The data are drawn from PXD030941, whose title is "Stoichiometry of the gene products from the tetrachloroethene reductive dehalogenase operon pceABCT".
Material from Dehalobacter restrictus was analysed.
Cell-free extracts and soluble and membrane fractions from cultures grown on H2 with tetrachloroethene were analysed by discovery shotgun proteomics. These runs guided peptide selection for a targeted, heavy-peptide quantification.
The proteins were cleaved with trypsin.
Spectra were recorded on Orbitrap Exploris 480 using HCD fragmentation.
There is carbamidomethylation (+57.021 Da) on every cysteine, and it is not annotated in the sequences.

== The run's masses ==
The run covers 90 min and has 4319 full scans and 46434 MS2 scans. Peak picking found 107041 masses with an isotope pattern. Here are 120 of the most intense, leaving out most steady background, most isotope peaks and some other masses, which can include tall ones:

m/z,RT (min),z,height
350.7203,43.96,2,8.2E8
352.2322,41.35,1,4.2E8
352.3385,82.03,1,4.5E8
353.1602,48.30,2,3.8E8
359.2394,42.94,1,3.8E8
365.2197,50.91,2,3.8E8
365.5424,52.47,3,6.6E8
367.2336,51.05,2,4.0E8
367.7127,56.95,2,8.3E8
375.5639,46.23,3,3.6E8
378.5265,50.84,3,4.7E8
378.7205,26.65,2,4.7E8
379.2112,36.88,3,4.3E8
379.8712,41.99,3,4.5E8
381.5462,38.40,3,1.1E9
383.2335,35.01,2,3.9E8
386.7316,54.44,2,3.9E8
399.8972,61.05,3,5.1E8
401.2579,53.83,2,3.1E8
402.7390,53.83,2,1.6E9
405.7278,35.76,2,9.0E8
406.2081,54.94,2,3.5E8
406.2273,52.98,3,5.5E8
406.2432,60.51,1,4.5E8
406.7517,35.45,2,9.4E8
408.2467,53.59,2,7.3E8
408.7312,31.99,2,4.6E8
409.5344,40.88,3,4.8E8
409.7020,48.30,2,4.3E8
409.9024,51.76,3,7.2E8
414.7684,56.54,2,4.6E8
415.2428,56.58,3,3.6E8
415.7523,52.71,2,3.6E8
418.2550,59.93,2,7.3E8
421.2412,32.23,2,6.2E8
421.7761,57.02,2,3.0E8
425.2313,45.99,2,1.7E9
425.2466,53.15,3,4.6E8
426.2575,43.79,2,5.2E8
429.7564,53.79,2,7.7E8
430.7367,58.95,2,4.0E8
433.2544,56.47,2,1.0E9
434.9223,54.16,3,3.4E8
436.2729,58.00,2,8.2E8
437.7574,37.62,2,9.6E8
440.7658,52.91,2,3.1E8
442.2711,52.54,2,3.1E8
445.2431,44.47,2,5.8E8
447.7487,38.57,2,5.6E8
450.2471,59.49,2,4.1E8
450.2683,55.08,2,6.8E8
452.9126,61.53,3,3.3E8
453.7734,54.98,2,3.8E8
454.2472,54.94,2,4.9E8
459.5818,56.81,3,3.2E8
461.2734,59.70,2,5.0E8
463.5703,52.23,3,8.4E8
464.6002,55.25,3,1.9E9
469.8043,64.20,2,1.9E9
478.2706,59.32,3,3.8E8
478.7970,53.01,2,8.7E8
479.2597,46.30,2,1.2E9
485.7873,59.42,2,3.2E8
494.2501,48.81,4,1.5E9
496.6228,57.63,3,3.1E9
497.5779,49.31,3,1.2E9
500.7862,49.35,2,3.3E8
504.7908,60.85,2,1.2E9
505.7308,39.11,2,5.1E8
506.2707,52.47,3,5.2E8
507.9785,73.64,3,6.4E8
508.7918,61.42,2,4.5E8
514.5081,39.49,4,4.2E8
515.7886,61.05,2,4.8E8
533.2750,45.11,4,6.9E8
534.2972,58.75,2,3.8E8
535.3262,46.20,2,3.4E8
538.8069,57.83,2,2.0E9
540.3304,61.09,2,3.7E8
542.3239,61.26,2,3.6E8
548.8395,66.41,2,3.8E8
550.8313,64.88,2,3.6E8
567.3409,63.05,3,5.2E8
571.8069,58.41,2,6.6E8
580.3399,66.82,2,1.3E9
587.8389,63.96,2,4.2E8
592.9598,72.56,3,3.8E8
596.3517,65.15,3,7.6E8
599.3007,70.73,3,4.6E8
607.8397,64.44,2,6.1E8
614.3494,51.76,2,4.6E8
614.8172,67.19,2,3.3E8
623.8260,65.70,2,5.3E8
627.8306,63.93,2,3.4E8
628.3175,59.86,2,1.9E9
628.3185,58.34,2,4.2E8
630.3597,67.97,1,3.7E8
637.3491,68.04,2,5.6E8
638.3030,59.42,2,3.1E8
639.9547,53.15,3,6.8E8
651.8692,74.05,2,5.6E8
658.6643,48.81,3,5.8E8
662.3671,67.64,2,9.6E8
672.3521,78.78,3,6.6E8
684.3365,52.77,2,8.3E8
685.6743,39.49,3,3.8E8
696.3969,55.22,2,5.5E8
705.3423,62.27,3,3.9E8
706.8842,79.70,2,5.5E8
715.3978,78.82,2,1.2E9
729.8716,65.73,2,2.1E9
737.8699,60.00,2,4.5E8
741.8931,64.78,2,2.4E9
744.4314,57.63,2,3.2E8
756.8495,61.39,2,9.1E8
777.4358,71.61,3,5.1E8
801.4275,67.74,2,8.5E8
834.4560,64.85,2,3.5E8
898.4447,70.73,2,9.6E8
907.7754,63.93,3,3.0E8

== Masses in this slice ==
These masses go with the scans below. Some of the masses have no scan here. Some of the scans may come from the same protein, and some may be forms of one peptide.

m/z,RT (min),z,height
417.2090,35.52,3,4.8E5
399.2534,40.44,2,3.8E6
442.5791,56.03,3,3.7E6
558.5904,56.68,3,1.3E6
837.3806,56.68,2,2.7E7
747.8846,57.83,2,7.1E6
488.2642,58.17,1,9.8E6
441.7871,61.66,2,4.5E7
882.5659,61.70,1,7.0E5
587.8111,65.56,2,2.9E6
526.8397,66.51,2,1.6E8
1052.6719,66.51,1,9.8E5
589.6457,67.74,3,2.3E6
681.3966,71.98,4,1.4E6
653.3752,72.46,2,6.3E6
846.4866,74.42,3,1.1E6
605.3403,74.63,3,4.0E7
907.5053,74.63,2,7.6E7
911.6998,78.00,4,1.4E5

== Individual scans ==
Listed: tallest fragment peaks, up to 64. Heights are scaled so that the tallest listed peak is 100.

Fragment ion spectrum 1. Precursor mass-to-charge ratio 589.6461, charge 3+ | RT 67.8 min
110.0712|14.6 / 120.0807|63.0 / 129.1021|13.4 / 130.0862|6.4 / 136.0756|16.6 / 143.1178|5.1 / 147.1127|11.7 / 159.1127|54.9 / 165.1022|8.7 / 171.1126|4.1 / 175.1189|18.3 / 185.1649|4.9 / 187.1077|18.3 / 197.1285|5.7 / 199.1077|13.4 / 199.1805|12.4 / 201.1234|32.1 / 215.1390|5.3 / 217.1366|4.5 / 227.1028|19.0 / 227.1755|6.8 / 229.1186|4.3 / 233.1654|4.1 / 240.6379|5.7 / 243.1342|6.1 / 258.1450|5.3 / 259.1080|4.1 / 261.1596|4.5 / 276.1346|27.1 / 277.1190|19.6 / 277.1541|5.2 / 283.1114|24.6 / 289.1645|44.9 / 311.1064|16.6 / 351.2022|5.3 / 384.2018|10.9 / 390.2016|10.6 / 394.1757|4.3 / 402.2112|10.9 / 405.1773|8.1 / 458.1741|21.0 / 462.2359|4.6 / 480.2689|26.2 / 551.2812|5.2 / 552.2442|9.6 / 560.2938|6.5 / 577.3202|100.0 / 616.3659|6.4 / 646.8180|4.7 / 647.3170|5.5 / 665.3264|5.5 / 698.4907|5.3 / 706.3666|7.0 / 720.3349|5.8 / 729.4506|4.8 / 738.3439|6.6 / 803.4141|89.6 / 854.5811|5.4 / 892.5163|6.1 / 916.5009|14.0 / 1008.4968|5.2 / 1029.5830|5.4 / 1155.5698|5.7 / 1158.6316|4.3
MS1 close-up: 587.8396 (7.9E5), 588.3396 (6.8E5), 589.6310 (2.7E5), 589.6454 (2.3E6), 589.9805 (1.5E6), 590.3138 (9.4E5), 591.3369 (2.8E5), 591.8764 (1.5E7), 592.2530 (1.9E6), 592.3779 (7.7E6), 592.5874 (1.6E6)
Potential peptides:
* SVFQFEILPEPPAHR 99%
Matched peaks: 175.12 -> y1 +R, 480.27 -> y4 +PAH, 240.64 -> y4 2+, 577.32 -> y5 +P, 289.16 -> y5 2+, 706.37 -> y6 +E, 803.41 -> y7 +P, 402.21 -> y7 2+, 916.50 -> y8 +L, 1029.58 -> y9 +I, 1158.63 -> y10 +E, 187.11 -> b2 +SV, 462.24 -> b4 +FQ, 738.34 -> b6 +FE, 560.29 -> y5-NH3, 720.33 -> b6-H2O, 159.11 -> a2, 199.11 -> internal-PE-CO, 199.18 -> internal-IL-CO, 215.14 -> internal-EI-CO, 227.10 -> internal-PE, 227.18 -> internal-IL, 243.13 -> internal-EI, 259.11 -> internal-FE-H2O, 276.13 -> internal-FQ, 277.12 -> internal-FE, 390.20 -> internal-FEI, 405.18 -> internal-QFE, 552.24 -> internal-FQFE, 110.07 -> immonium H, 120.08 -> immonium F

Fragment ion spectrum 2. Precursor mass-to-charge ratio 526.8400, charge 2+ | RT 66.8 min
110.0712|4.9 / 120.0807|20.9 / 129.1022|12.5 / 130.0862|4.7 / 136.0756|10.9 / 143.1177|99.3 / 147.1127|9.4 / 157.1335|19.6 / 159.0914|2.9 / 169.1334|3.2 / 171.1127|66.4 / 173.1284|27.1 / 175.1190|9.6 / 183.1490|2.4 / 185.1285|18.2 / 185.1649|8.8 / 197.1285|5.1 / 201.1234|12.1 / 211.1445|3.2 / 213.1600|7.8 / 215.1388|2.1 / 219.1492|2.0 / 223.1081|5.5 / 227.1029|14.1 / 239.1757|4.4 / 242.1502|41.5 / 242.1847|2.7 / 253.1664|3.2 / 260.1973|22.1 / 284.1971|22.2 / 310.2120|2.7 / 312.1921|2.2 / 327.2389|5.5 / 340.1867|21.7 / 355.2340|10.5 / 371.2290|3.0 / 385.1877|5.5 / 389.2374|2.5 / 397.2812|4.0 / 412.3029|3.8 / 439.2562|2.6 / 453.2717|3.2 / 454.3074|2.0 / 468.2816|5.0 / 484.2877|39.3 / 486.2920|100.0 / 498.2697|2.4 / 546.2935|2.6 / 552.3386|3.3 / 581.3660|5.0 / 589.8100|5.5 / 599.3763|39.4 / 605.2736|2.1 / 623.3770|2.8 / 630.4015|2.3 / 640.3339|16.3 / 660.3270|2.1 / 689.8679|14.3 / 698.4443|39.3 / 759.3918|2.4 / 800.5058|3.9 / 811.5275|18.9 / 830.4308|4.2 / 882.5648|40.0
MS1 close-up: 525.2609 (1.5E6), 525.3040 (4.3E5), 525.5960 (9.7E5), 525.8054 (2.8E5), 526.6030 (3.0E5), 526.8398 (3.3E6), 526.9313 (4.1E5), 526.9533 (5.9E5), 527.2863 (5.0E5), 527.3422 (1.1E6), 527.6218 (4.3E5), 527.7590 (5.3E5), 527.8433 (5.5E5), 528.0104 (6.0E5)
Potential peptides:
* AVALVLPELK 99%
Matched peaks: 147.11 -> y1 +K, 260.20 -> y2 +L, 389.24 -> y3 +E, 486.29 -> y4 +P, 599.38 -> y5 +L, 698.44 -> y6 +V, 811.53 -> y7 +L, 882.56 -> y8 +A, 171.11 -> b2 +AV, 242.15 -> b3 +A, 355.23 -> b4 +L, 129.10 -> y1-H2O, 130.09 -> y1-NH3, 242.18 -> y2-H2O, 371.23 -> y3-H2O, 468.28 -> y4-H2O, 581.37 -> y5-H2O, 143.12 -> a2, 327.24 -> a4, 157.13 -> internal-AL-CO, 183.15 -> internal-LP-CO, 185.13 -> internal-AL, 185.16 -> internal-LV-CO, 211.14 -> internal-LP, 213.16 -> internal-LV, 227.10 -> internal-PE, 284.20 -> internal-VAL, 310.21 -> internal-VLP, 340.19 -> internal-LPE, 397.28 -> internal-ALVL, 439.26 -> internal-VLPE, 453.27 -> internal-LPEL

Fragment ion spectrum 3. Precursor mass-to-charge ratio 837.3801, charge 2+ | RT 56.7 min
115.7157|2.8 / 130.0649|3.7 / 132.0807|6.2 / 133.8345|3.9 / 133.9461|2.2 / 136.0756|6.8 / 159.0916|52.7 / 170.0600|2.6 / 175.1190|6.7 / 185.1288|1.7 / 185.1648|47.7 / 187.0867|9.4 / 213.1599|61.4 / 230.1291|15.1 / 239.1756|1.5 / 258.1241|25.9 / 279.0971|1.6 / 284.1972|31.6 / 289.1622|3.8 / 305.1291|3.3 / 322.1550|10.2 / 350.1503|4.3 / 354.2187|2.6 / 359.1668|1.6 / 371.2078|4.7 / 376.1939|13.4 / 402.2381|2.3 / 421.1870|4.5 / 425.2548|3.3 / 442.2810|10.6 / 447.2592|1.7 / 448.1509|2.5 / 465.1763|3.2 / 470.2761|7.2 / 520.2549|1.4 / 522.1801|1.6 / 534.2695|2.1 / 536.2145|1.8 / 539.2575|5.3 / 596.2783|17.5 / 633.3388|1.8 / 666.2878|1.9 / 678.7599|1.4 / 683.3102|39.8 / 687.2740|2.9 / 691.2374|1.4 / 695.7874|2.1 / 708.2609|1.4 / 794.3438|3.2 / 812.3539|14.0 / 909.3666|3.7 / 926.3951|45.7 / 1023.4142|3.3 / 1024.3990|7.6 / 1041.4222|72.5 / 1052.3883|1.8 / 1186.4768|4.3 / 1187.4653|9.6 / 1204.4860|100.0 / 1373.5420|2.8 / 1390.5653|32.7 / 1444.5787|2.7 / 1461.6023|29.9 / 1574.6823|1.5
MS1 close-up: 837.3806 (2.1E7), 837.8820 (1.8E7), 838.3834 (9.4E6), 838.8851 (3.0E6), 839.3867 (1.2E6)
Potential peptides:
* VLAWYDNESGYSNR 99%
Matched peaks: 175.12 -> y1 +R, 289.16 -> y2 +N, 376.19 -> y3 +S, 539.26 -> y4 +Y, 596.28 -> y5 +G, 683.31 -> y6 +S, 812.35 -> y7 +E, 926.40 -> y8 +N, 1041.42 -> y9 +D, 1204.49 -> y10 +Y, 1390.57 -> y11 +W, 695.79 -> y11 2+, 1461.60 -> y12 +A, 1574.68 -> y13 +L, 213.16 -> b2 +VL, 284.20 -> b3 +A, 470.28 -> b4 +W, 633.34 -> b5 +Y, 359.17 -> y3-NH3, 666.29 -> y6-NH3, 794.34 -> y7-H2O, 909.37 -> y8-NH3, 1023.41 -> y9-H2O, 1024.40 -> y9-NH3, 1186.48 -> y10-H2O, 1187.47 -> y10-NH3, 1373.54 -> y11-NH3, 687.27 -> y11-NH3 2+, 1444.58 -> y12-NH3, 185.16 -> a2, 442.28 -> a4, 185.13 -> internal-LA, 230.13 -> internal-AW-CO, 258.12 -> internal-AW, 279.10 -> internal-YD, 322.16 -> internal-WY-CO, 350.15 -> internal-WY, 371.21 -> internal-LAW, 421.19 -> internal-AWY, 465.18 -> internal-WYD, 522.18 -> internal-YDNE, 534.27 -> internal-LAWY, 536.21 -> internal-AWYD, 136.08 -> immonium Y, 159.09 -> immonium W

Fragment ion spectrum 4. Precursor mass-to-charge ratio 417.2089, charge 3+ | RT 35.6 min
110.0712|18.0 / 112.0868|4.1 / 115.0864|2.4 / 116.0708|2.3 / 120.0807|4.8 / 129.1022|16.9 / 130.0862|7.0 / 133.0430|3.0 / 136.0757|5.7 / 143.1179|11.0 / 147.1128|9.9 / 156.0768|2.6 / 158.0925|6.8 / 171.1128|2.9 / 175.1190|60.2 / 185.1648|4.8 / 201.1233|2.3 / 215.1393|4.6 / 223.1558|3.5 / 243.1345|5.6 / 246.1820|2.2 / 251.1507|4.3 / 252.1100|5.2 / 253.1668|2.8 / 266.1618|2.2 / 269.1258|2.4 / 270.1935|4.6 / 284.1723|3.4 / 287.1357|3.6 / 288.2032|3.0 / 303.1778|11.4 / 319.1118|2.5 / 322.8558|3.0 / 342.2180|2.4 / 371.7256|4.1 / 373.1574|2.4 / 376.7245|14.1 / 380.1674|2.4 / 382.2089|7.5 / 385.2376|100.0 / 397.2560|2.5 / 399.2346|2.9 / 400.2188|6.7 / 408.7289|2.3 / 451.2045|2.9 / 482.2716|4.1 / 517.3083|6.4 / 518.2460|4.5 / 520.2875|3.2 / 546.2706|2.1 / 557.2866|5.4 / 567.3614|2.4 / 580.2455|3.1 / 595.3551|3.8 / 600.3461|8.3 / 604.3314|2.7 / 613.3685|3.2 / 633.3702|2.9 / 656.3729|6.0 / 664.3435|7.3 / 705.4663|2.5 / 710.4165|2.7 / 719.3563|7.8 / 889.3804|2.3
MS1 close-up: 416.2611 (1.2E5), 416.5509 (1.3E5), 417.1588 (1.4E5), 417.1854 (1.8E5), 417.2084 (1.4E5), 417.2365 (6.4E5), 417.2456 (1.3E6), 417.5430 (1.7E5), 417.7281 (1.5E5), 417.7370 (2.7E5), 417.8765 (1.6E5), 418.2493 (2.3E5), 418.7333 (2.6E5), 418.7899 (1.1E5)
Potential peptides:
* NHQAEICLHK 90%
Matched peaks: 147.11 -> y1 +K, 284.17 -> y2 +H, 397.26 -> y3 +L, 557.29 -> y4 +C, 252.11 -> b2 +NH, 380.17 -> b3 +Q, 451.20 -> b4 +A, 580.25 -> b5 +E, 129.10 -> y1-H2O, 130.09 -> y1-NH3, 266.16 -> y2-H2O, 110.07 -> immonium H, 133.04 -> immonium C(cam)

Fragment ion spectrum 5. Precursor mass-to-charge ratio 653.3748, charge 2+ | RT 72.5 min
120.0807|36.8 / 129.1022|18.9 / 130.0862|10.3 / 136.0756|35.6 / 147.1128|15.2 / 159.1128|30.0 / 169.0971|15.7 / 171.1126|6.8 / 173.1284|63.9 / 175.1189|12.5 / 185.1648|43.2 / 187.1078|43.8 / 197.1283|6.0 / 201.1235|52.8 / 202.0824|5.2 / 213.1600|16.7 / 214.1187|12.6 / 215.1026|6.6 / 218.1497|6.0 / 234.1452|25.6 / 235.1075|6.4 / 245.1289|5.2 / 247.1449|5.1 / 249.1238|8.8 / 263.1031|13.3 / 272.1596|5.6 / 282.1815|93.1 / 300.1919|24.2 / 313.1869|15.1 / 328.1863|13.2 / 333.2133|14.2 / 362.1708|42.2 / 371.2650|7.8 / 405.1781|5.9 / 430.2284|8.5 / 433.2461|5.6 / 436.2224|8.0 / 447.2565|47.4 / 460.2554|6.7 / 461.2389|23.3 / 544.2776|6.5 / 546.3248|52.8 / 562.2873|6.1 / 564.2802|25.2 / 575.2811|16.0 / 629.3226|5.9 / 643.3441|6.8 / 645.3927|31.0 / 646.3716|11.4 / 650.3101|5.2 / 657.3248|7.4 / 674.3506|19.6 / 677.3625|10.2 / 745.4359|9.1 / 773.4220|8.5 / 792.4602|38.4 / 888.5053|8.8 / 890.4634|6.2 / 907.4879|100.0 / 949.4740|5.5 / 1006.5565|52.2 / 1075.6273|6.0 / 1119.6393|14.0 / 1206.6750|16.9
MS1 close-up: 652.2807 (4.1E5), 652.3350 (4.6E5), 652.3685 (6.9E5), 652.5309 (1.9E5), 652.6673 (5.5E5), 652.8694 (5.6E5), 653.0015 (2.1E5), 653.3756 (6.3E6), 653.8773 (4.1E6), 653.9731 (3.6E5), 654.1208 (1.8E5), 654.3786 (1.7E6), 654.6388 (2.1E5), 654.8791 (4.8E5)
Potential peptides:
* VSLVDFVVNVSK 99%
Matched peaks: 147.11 -> y1 +K, 234.15 -> y2 +S, 333.21 -> y3 +V, 447.26 -> y4 +N, 546.32 -> y5 +V, 645.39 -> y6 +V, 792.46 -> y7 +F, 907.49 -> y8 +D, 1006.56 -> y9 +V, 1119.64 -> y10 +L, 1206.68 -> y11 +S, 187.11 -> b2 +VS, 300.19 -> b3 +L, 129.10 -> y1-H2O, 130.09 -> y1-NH3, 430.23 -> y4-NH3, 890.46 -> y8-NH3, 169.10 -> b2-H2O, 282.18 -> b3-H2O, 643.34 -> b6-H2O, 159.11 -> a2, 173.13 -> internal-SL-CO, 185.16 -> internal-LV-CO, 201.12 -> internal-SL, 213.16 -> internal-LV, 214.12 -> internal-VN, 215.10 -> internal-VD, 235.11 -> internal-DF-CO, 247.14 -> internal-FV, 263.10 -> internal-DF, 313.19 -> internal-VVN, 328.19 -> internal-LVD, 362.17 -> internal-VDF, 460.26 -> internal-FVVN, 461.24 -> internal-VDFV, 120.08 -> immonium F

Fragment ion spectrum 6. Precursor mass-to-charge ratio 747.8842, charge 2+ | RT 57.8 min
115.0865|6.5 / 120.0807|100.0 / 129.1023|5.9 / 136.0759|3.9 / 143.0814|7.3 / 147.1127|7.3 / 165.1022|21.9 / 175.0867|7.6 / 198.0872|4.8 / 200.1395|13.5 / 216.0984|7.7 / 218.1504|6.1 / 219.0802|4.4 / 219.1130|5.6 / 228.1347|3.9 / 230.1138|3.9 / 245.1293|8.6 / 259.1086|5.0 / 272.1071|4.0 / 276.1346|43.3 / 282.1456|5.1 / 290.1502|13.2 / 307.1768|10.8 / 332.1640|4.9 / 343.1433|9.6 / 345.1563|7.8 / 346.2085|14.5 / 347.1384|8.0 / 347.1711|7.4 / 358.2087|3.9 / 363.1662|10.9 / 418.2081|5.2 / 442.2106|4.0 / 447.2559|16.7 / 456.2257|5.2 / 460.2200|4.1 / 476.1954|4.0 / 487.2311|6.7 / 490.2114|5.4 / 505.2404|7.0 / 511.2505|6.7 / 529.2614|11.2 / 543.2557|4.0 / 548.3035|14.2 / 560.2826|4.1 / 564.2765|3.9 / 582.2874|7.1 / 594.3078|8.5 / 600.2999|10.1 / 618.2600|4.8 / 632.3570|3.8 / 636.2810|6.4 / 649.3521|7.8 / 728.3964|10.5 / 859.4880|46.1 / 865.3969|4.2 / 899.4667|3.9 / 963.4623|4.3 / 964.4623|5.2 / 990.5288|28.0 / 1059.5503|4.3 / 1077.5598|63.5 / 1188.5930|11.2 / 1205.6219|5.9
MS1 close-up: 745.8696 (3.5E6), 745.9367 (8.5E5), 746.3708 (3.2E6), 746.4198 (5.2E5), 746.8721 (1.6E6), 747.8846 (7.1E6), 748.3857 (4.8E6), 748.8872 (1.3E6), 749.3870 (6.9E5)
Potential peptides:
* AAFQSMIPTTTGAAK 99%
Matched peaks: 147.11 -> y1 +K, 218.15 -> y2 +A, 346.21 -> y4 +GA, 447.26 -> y5 +T, 548.30 -> y6 +T, 649.35 -> y7 +T, 859.49 -> y9 +IP, 990.53 -> y10 +M, 1077.56 -> y11 +S, 1205.62 -> y12 +Q, 143.08 -> b2 +AA, 290.15 -> b3 +F, 418.21 -> b4 +Q, 505.24 -> b5 +S, 636.28 -> b6 +M, 129.10 -> y1-H2O, 200.14 -> y2-H2O, 728.40 -> y8-H2O, 1059.55 -> y11-H2O, 594.31 -> y12-H2O 2+, 487.23 -> b5-H2O, 115.09 -> a2, 198.09 -> internal-QS-H2O, 216.10 -> internal-QS, 219.08 -> internal-SM, 219.11 -> internal-AF, 230.11 -> internal-TGA, 276.13 -> internal-FQ, 332.16 -> internal-SMI, 345.16 -> internal-FQS-H2O, 347.14 -> internal-QSM, 347.17 -> internal-AFQ, 363.17 -> internal-FQS, 460.22 -> internal-QSMI, 529.26 -> internal-PTTTGA, 120.08 -> immonium F

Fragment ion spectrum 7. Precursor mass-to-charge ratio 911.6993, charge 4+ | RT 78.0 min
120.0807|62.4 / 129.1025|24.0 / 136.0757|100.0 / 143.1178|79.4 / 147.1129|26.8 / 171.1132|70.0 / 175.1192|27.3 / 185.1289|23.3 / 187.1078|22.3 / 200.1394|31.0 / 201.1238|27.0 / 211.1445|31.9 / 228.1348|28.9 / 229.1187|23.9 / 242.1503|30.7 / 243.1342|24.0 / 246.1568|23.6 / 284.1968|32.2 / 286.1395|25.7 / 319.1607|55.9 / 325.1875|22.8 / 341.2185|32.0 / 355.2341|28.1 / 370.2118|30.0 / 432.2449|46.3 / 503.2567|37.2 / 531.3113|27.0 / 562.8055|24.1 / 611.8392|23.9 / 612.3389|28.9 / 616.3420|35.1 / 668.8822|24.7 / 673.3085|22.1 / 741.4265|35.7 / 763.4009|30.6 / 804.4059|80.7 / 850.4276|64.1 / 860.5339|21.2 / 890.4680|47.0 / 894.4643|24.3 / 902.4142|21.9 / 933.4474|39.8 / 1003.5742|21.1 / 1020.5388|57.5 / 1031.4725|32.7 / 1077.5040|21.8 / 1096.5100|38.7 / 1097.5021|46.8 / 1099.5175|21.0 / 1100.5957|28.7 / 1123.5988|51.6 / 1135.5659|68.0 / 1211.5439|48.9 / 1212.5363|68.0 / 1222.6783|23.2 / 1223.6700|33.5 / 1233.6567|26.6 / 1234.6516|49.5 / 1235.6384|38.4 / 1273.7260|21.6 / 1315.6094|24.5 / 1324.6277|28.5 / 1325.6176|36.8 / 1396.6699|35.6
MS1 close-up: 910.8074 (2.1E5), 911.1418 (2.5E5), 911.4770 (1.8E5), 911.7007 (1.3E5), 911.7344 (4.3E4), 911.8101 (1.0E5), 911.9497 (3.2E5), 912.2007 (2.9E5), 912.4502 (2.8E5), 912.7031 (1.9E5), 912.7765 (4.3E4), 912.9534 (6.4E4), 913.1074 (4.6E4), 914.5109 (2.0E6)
Potential peptides:
* GILSYNELPLVSSDYN[Deamidated]GNNASSIVDGLSTMVIGDK 60%
* GILSYNELPLVSSDYNGNN[Deamidated]ASSIVDGLSTMVIGDK 10%
* GILSYNELPLVSSDYNGN[Deamidated]NASSIVDGLSTMVIGDK 10%
Matched peaks for the leading candidate: 147.11 -> y1 +K, 319.16 -> y3 +GD, 432.24 -> y4 +I, 531.31 -> y5 +V, 763.40 -> y7 +TM, 850.43 -> y8 +S, 1020.54 -> y10 +GL, 1135.57 -> y11 +D, 171.11 -> b2 +GI, 284.20 -> b3 +L, 890.47 -> b8, 1100.60 -> b10 +PL, 129.10 -> y1-H2O, 143.12 -> a2, 286.14 -> internal-DGL, 136.08 -> immonium Y

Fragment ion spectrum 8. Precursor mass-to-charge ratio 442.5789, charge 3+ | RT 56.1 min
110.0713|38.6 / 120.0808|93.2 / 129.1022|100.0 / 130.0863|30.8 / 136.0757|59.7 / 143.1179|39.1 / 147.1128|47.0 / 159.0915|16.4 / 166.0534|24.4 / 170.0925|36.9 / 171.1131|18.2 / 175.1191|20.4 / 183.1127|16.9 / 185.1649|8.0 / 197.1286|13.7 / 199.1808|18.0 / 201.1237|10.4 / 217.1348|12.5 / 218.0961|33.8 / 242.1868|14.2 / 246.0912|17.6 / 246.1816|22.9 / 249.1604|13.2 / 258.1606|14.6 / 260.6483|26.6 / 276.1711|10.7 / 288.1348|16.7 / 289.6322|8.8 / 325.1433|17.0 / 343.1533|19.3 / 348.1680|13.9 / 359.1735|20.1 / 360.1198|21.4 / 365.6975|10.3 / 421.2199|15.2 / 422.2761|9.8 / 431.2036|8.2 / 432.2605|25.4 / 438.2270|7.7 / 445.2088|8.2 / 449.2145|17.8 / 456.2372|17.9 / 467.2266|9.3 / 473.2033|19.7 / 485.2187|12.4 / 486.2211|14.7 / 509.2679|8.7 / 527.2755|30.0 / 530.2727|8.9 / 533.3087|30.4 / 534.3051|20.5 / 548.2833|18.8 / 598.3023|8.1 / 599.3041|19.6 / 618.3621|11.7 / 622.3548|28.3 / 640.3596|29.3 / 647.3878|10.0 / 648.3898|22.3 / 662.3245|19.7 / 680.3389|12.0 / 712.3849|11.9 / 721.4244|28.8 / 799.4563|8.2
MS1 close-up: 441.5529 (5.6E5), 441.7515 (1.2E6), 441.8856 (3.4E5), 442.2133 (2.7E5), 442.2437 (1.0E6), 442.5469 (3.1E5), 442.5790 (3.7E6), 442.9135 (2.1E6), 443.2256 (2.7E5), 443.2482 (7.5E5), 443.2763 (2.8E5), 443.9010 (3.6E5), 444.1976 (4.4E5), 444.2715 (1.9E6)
Potential peptides:
* EVHTVNLTWVK 99%
Matched peaks: 147.11 -> y1 +K, 246.18 -> y2 +V, 432.26 -> y3 +W, 533.31 -> y4 +T, 467.23 -> b4, 680.34 -> b6 +VN, 129.10 -> y1-H2O, 130.09 -> y1-NH3, 348.17 -> b3-H2O, 449.21 -> b4-H2O, 548.28 -> b5-H2O, 662.32 -> b6-H2O, 201.12 -> a2, 110.07 -> immonium H, 159.09 -> immonium W

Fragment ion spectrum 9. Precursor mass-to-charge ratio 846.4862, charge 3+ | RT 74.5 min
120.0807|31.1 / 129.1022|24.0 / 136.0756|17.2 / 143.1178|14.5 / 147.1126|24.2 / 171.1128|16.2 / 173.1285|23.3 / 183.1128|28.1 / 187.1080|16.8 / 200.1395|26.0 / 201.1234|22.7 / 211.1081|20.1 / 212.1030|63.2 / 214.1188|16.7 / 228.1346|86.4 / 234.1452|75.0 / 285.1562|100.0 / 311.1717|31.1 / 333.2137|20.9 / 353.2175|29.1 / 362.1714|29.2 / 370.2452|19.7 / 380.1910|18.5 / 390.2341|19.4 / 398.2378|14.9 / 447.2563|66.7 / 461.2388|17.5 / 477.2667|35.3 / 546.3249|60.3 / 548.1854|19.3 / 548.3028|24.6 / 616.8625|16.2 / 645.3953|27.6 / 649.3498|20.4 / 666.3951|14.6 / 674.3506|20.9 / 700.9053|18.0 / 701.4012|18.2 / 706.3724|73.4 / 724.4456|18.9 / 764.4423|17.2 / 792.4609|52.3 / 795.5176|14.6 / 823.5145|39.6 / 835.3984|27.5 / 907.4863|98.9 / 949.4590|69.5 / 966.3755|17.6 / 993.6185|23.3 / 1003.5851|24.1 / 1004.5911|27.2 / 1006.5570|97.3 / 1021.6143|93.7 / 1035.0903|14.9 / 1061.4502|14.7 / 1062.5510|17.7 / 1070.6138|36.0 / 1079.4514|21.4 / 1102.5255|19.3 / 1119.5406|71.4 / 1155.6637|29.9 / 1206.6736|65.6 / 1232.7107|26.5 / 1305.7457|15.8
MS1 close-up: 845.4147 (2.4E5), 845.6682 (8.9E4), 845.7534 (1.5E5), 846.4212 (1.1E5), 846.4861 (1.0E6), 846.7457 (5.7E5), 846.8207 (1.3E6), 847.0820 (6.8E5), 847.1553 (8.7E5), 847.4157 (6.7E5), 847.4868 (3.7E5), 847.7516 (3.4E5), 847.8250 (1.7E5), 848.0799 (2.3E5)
Against scan 5, this peptide measures about 1231.70 Da heavier. Shared peaks include that scan's y3, y4, y5, y6, y7, y8, y9 and y11.
Potential peptides:
* LNGLAVRVPTPNVSLVDFVVNVSK 99%
Matched peaks: 147.11 -> y1 +K, 234.15 -> y2 +S, 333.21 -> y3 +V, 447.26 -> y4 +N, 546.32 -> y5 +V, 645.40 -> y6 +V, 792.46 -> y7 +F, 907.49 -> y8 +D, 1006.56 -> y9 +V, 1206.67 -> y11 +SL, 1305.75 -> y12 +V, 1035.09 -> y19 2+, 1070.61 -> y20 2+ +A, 1155.66 -> y22 2+ +GL, 228.13 -> b2 +LN, 285.16 -> b3 +G, 398.24 -> b4 +L, 724.45 -> b7 +AVR, 823.51 -> b8 +V, 1021.61 -> b10 +PT, 1232.71 -> b12 +PN, 616.86 -> b12 2+, 666.40 -> b13 2+ +V, 129.10 -> y1-H2O, 211.11 -> b2-NH3, 1004.59 -> b10-NH3, 700.91 -> b14-H2O 2+, 701.40 -> b14-NH3 2+, 200.14 -> a2, 370.25 -> a4, 795.52 -> a8, 993.62 -> a10, 143.12 -> internal-GL-CO, 171.11 -> internal-GL, 173.13 -> internal-SL-CO, 183.11 -> internal-SL-H2O, 201.12 -> internal-SL, 212.10 -> internal-PN, 214.12 -> internal-NV, 311.17 -> internal-PNV, 362.17 -> internal-VDF, 461.24 -> internal-VDFV, 120.08 -> immonium F
Probably mixed in: VSM[Oxidation]PGMMDTILNLGLNEGTASGVSK, charge 3, m/z 846.75; its peaks: 187.11 -> b2, 390.23 -> y4, 477.27 -> y5, 548.30 -> y6, 649.35 -> y7, 706.37 -> y8, 949.46 -> y10, 966.38 -> b9, 1079.45 -> b10

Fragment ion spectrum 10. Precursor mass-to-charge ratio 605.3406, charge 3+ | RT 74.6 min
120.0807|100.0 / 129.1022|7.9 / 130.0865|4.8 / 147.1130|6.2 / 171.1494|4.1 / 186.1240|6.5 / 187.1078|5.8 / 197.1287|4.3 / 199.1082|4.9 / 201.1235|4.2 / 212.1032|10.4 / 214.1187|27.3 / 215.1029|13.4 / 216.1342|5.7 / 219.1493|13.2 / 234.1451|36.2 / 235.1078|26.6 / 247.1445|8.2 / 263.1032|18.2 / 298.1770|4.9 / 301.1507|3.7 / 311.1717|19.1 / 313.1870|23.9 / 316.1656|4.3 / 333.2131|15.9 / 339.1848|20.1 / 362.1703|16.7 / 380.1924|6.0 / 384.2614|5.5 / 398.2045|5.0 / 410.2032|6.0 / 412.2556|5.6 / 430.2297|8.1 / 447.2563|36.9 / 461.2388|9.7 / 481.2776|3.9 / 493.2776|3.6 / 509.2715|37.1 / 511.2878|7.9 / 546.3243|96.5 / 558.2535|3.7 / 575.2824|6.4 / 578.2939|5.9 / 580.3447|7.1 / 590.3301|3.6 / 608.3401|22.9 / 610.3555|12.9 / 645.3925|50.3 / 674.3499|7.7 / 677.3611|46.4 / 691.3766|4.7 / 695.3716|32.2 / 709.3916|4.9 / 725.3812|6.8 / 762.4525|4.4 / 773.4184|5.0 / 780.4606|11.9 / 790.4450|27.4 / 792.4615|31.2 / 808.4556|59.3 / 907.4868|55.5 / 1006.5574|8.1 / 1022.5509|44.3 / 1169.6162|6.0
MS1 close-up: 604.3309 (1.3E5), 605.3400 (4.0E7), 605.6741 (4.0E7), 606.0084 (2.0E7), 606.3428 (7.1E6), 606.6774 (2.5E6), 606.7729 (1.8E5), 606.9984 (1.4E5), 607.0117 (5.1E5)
Against scan 5, the neutral mass is about 508.26 Da heavier. Recurring here: that scan's y2, y3, y4, y5, y6, y7, y8 and y9. Moved by the same mass: scan 5's b2 to 695.37 (b7 here), b3 to 808.46 (b8 here).
Potential peptides:
* VPTPNVSLVDFVVNVSK 98%
Matched peaks: 147.11 -> y1 +K, 234.15 -> y2 +S, 333.21 -> y3 +V, 447.26 -> y4 +N, 546.32 -> y5 +V, 645.39 -> y6 +V, 792.46 -> y7 +F, 907.49 -> y8 +D, 1006.56 -> y9 +V, 197.13 -> b2 +VP, 298.18 -> b3 +T, 509.27 -> b5 +PN, 608.34 -> b6 +V, 695.37 -> b7 +S, 808.46 -> b8 +L, 1022.55 -> b10 +VD, 1169.62 -> b11 +F, 129.10 -> y1-H2O, 130.09 -> y1-NH3, 216.13 -> y2-H2O, 430.23 -> y4-NH3, 590.33 -> b6-H2O, 677.36 -> b7-H2O, 790.45 -> b8-H2O, 481.28 -> a5, 580.34 -> a6, 780.46 -> a8, 186.12 -> internal-NV-CO, 187.11 -> internal-VS, 199.11 -> internal-PT, 201.12 -> internal-SL, 212.10 -> internal-PN, 214.12 -> internal-NV, 215.10 -> internal-VD, 219.15 -> internal-FV-CO, 235.11 -> internal-DF-CO, 247.14 -> internal-FV, 263.10 -> internal-DF, 301.15 -> internal-NVS, 311.17 -> internal-PNV, 313.19 -> internal-VVN, 362.17 -> internal-VDF, 398.20 -> internal-PNVS, 410.20 -> internal-PTPN, 412.26 -> internal-VVNV, 461.24 -> internal-VDFV, 511.29 -> internal-PNVSL, 610.36 -> internal-PNVSLV, 120.08 -> immonium F

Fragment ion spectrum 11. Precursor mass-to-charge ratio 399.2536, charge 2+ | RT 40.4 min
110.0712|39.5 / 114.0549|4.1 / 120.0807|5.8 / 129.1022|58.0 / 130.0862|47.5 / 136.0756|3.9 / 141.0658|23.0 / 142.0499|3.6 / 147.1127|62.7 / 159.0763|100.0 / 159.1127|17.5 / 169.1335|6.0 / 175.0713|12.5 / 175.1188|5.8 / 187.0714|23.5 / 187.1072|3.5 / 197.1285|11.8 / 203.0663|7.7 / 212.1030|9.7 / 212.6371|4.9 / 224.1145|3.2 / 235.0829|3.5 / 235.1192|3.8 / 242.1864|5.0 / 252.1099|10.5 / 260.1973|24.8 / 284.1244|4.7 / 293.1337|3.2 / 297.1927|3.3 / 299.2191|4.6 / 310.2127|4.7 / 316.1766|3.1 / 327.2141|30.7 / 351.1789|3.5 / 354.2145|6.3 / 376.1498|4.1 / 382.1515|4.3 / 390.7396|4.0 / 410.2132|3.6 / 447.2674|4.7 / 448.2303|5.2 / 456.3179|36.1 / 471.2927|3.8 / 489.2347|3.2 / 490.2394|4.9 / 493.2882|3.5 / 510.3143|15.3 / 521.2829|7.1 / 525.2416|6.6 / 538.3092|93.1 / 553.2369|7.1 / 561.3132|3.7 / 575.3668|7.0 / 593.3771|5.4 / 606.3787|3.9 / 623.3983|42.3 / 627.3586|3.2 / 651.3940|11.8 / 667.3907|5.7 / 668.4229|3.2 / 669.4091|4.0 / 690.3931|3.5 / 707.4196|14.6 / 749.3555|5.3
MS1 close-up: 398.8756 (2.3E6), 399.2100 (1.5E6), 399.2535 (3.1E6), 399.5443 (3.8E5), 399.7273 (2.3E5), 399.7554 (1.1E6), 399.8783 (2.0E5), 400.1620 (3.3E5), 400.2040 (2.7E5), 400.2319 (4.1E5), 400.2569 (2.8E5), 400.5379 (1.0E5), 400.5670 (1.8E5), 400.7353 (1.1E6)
Potential peptides:
* RGLPNIK 90%
Matched peaks: 147.11 -> y1 +K, 260.20 -> y2 +I, 471.29 -> y4 +PN, 327.21 -> b3 +RGL, 212.64 -> b4 2+ +P, 538.31 -> b5 +N, 651.39 -> b6 +I, 129.10 -> y1-H2O, 130.09 -> y1-NH3, 242.19 -> y2-H2O, 521.28 -> b5-NH3, 299.22 -> a3, 510.31 -> a5, 623.40 -> a6, 390.74 -> prec-NH3 2+

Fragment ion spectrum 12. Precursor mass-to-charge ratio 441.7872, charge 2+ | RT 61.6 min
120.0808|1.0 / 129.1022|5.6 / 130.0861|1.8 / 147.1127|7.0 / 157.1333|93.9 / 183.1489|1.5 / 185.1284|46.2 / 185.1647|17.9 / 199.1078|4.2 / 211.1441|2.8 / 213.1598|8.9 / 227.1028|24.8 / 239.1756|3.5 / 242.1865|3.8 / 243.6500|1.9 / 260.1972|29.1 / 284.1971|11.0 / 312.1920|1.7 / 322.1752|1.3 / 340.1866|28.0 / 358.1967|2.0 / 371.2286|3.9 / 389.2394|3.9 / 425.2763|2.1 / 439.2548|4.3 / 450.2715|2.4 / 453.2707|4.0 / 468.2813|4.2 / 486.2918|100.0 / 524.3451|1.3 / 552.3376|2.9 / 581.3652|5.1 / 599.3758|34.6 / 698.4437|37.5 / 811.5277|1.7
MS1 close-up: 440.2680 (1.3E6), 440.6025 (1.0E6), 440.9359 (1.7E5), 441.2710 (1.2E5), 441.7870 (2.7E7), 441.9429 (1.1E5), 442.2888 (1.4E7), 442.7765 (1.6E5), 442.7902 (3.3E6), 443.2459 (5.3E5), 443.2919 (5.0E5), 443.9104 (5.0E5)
Against scan 2, this peptide measures about 170.11 Da lighter. Shared peaks include scan 2's y1, y2, y3, y4, y5, y6 and y7. Moved by the same mass: that scan's b4 to 185.13 (b2 here).
Potential peptides:
* ALVLPELK 99%
Matched peaks: 147.11 -> y1 +K, 260.20 -> y2 +L, 389.24 -> y3 +E, 486.29 -> y4 +P, 243.65 -> y4 2+, 599.38 -> y5 +L, 698.44 -> y6 +V, 811.53 -> y7 +L, 185.13 -> b2 +AL, 284.20 -> b3 +V, 129.10 -> y1-H2O, 130.09 -> y1-NH3, 242.19 -> y2-H2O, 371.23 -> y3-H2O, 468.28 -> y4-H2O, 581.37 -> y5-H2O, 157.13 -> a2, 183.15 -> internal-LP-CO, 185.16 -> internal-LV-CO, 199.11 -> internal-PE-CO, 211.14 -> internal-LP, 213.16 -> internal-LV, 227.10 -> internal-PE, 322.18 -> internal-LPE-H2O, 340.19 -> internal-LPE, 439.25 -> internal-VLPE, 453.27 -> internal-LPEL

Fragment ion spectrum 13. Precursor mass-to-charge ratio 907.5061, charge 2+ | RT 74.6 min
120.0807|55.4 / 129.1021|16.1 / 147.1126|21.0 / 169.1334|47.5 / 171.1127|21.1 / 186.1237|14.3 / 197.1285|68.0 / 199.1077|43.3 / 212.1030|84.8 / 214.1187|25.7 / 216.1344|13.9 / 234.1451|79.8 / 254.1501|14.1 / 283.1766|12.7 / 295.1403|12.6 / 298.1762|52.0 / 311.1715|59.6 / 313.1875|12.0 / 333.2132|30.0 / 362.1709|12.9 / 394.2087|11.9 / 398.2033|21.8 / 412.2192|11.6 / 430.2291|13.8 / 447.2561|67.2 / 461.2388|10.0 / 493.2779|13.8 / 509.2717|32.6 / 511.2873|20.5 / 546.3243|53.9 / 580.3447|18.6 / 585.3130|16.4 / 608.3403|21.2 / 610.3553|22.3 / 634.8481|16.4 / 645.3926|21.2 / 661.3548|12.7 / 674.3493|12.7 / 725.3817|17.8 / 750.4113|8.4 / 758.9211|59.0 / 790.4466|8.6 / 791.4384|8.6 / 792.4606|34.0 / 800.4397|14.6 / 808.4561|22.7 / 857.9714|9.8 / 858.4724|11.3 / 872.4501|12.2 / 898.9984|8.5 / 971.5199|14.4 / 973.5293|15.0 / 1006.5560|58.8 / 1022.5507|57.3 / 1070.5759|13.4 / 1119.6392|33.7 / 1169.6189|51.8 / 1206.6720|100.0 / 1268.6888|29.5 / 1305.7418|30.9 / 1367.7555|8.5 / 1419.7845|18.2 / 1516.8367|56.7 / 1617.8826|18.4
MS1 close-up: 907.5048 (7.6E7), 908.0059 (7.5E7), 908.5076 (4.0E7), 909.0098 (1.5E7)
The same neutral mass as scan 10, at another charge and at about the same time. The peaks in common include that scan's y1, y2, y3, y4, y5, y6, y7 and y9.
Potential peptides:
* VPTPNVSLVDFVVNVSK 99%
Matched peaks: 147.11 -> y1 +K, 234.15 -> y2 +S, 333.21 -> y3 +V, 447.26 -> y4 +N, 546.32 -> y5 +V, 645.39 -> y6 +V, 792.46 -> y7 +F, 1006.56 -> y9 +VD, 1119.64 -> y10 +L, 1206.67 -> y11 +S, 1305.74 -> y12 +V, 1419.78 -> y13 +N, 1516.84 -> y14 +P, 758.92 -> y14 2+, 1617.88 -> y15 +T, 857.97 -> y16 2+ +P, 197.13 -> b2 +VP, 298.18 -> b3 +T, 509.27 -> b5 +PN, 608.34 -> b6 +V, 808.46 -> b8 +SL, 1022.55 -> b10 +VD, 1169.62 -> b11 +F, 1268.69 -> b12 +V, 1367.76 -> b13 +V, 129.10 -> y1-H2O, 216.13 -> y2-H2O, 430.23 -> y4-NH3, 750.41 -> y14-NH3 2+, 800.44 -> y15-H2O 2+, 790.45 -> b8-H2O, 169.13 -> a2, 580.34 -> a6, 899.00 -> prec-NH3 2+, 171.11 -> internal-PT-CO, 186.12 -> internal-NV-CO, 199.11 -> internal-PT, 212.10 -> internal-PN, 214.12 -> internal-NV, 311.17 -> internal-PNV, 313.19 -> internal-VVN, 362.17 -> internal-VDF, 398.20 -> internal-PNVS, 412.22 -> internal-TPNV, 461.24 -> internal-VDFV, 511.29 -> internal-PNVSL, 610.36 -> internal-PNVSLV, 120.08 -> immonium F, 858.47 -> y16 2+ isotope

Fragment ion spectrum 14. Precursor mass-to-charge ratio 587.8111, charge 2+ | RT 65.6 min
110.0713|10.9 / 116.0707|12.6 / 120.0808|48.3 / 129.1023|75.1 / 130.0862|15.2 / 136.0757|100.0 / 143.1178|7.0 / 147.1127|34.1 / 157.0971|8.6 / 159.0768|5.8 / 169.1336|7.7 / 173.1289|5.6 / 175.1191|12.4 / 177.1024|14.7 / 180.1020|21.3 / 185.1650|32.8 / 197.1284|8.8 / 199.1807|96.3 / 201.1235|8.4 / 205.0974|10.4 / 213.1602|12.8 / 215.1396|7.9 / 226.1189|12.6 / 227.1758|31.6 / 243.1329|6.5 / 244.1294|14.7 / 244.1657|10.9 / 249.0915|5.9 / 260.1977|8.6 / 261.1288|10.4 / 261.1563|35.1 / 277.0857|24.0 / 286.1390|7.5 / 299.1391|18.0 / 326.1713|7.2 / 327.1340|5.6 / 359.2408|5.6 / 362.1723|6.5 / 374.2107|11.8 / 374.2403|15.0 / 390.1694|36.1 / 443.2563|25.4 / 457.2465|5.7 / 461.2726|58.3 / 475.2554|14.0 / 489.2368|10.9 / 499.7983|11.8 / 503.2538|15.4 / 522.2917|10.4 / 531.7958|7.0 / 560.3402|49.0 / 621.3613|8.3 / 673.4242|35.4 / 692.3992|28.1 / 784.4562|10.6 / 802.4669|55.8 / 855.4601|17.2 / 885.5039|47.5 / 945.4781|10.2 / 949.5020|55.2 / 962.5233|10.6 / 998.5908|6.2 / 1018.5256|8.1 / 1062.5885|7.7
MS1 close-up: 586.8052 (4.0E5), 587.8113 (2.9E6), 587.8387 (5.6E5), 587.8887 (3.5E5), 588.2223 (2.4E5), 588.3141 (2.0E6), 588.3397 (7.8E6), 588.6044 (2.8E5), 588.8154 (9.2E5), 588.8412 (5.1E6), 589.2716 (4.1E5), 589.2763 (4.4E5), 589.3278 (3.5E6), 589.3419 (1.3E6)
Potential peptides:
* GVYYAVDFLK 99%
Matched peaks: 147.11 -> y1 +K, 260.20 -> y2 +L, 522.29 -> y4 +DF, 621.36 -> y5 +V, 692.40 -> y6 +A, 855.46 -> y7 +Y, 1018.53 -> y8 +Y, 157.10 -> b2 +GV, 130.09 -> y1-NH3, 129.10 -> a2, 286.14 -> internal-AVD, 362.17 -> internal-VDF, 475.26 -> internal-VDFL, 120.08 -> immonium F, 136.08 -> immonium Y
Probably mixed in: LLM[Oxidation]ELVSLNK, charge 2, m/z 588.34; its peaks: 227.18 -> b2, 261.16 -> y2, 374.21 -> b3, 374.24 -> y3, 461.27 -> y4, 503.25 -> b4, 560.34 -> y5, 673.42 -> y6, 802.47 -> y7, 949.50 -> y8, 1062.59 -> y9

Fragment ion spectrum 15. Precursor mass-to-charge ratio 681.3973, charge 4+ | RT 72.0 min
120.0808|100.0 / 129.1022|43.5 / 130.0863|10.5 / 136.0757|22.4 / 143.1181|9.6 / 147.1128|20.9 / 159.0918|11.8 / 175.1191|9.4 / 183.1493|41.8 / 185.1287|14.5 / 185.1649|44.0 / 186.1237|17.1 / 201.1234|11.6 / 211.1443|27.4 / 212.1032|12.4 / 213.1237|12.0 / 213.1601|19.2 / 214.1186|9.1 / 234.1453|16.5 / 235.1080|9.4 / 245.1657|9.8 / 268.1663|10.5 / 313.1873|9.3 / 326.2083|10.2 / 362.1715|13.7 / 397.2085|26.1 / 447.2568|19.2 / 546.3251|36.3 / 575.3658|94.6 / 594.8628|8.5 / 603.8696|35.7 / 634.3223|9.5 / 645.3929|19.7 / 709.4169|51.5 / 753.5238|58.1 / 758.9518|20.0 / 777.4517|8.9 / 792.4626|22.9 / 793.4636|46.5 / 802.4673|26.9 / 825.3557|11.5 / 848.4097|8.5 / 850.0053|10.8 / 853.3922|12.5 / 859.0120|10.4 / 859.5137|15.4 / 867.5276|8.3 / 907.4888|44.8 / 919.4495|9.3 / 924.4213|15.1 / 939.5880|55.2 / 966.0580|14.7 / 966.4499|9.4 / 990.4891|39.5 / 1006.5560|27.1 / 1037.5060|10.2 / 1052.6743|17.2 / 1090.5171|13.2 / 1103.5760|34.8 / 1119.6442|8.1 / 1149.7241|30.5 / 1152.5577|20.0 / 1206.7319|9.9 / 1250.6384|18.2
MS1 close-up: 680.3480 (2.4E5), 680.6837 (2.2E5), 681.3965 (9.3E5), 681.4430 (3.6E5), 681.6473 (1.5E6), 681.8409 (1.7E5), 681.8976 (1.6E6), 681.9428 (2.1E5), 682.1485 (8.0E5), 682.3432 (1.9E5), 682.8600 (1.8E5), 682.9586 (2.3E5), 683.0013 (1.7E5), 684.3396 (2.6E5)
Against scan 9, the neutral mass is about 185.12 Da heavier. Shared peaks include that scan's y1, y2, y4, y5, y6, y7, y8 and y9. Shifted by that mass, divided by the ion's charge: that scan's b10 to 1206.73 (b12 here), b12 2+ to 709.42 (b14 2+ here), b13 2+ to 758.95 (b15 2+ here).
Potential peptides:
* GKLNGLAVRVPTPNVSLVDFVVNVSK 99%
Matched peaks: 147.11 -> y1 +K, 234.15 -> y2 +S, 447.26 -> y4 +NV, 546.33 -> y5 +V, 645.39 -> y6 +V, 792.46 -> y7 +F, 907.49 -> y8 +D, 1006.56 -> y9 +V, 1119.64 -> y10 +L, 186.12 -> b2 +GK, 1206.73 -> b12, 603.87 -> b12 2+, 709.42 -> b14 2+ +PN, 758.95 -> b15 2+ +V, 802.47 -> b16 2+ +S, 859.01 -> b17 2+ +L, 966.06 -> b19 2+ +VD, 129.10 -> y1-H2O, 130.09 -> y1-NH3, 594.86 -> b12-H2O 2+, 793.46 -> b16-H2O 2+, 850.01 -> b17-H2O 2+, 313.19 -> internal-VVN, 362.17 -> internal-VDF, 120.08 -> immonium F, 859.51 -> b17 2+ isotope

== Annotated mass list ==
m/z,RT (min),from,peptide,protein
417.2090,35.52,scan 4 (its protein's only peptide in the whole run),NHQAEICLHK,Cyclic nucleotide-binding domain-containing protein (A0A857DF32) (rests on one peptide)
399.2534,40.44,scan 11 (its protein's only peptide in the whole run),RGLPNIK,Glutamine synthetase type III (A0A857DJ91) (rests on one peptide)
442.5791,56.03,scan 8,EVHTVNLTWVK,gltD
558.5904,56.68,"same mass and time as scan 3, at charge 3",VLAWYDNESGYSNR,gap
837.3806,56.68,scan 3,VLAWYDNESGYSNR,gap
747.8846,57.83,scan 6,AAFQSMIPTTTGAAK,gap
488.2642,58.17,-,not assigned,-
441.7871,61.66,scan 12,ALVLPELK,gap
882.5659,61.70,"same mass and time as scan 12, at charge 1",ALVLPELK,gap
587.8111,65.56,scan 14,GVYYAVDFLK,gltD
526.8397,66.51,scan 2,AVALVLPELK,gap
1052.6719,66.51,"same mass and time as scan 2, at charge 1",AVALVLPELK,gap
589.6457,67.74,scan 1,SVFQFEILPEPPAHR,gltD
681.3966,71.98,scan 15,GKLNGLAVRVPTPNVSLVDFVVNVSK,gap
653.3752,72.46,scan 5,VSLVDFVVNVSK,gap
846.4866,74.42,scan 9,LNGLAVRVPTPNVSLVDFVVNVSK,gap
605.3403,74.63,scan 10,VPTPNVSLVDFVVNVSK,gap
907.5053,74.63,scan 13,VPTPNVSLVDFVVNVSK,gap
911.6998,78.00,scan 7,GILSYNELPLVSSDYN[Deamidated]GNNASSIVDGLSTMVIGDK (uncertain),gap

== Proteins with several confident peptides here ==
- Scans 1, 8 and 14: 3 peptides of Glutamate synthase small subunit (gltD, A0A857DMM6). These scans cover residues 261-270, 317-331 and 382-392 of its 494 residues.
- Scans 2, 3, 5, 6, 7, 9, 10, 12, 13 and 15: 9 peptides of Glyceraldehyde-3-phosphate dehydrogenase (gap, A0A857DIQ6). These scans cover residues 201-251, 272-306 and 310-323 of its 336 residues.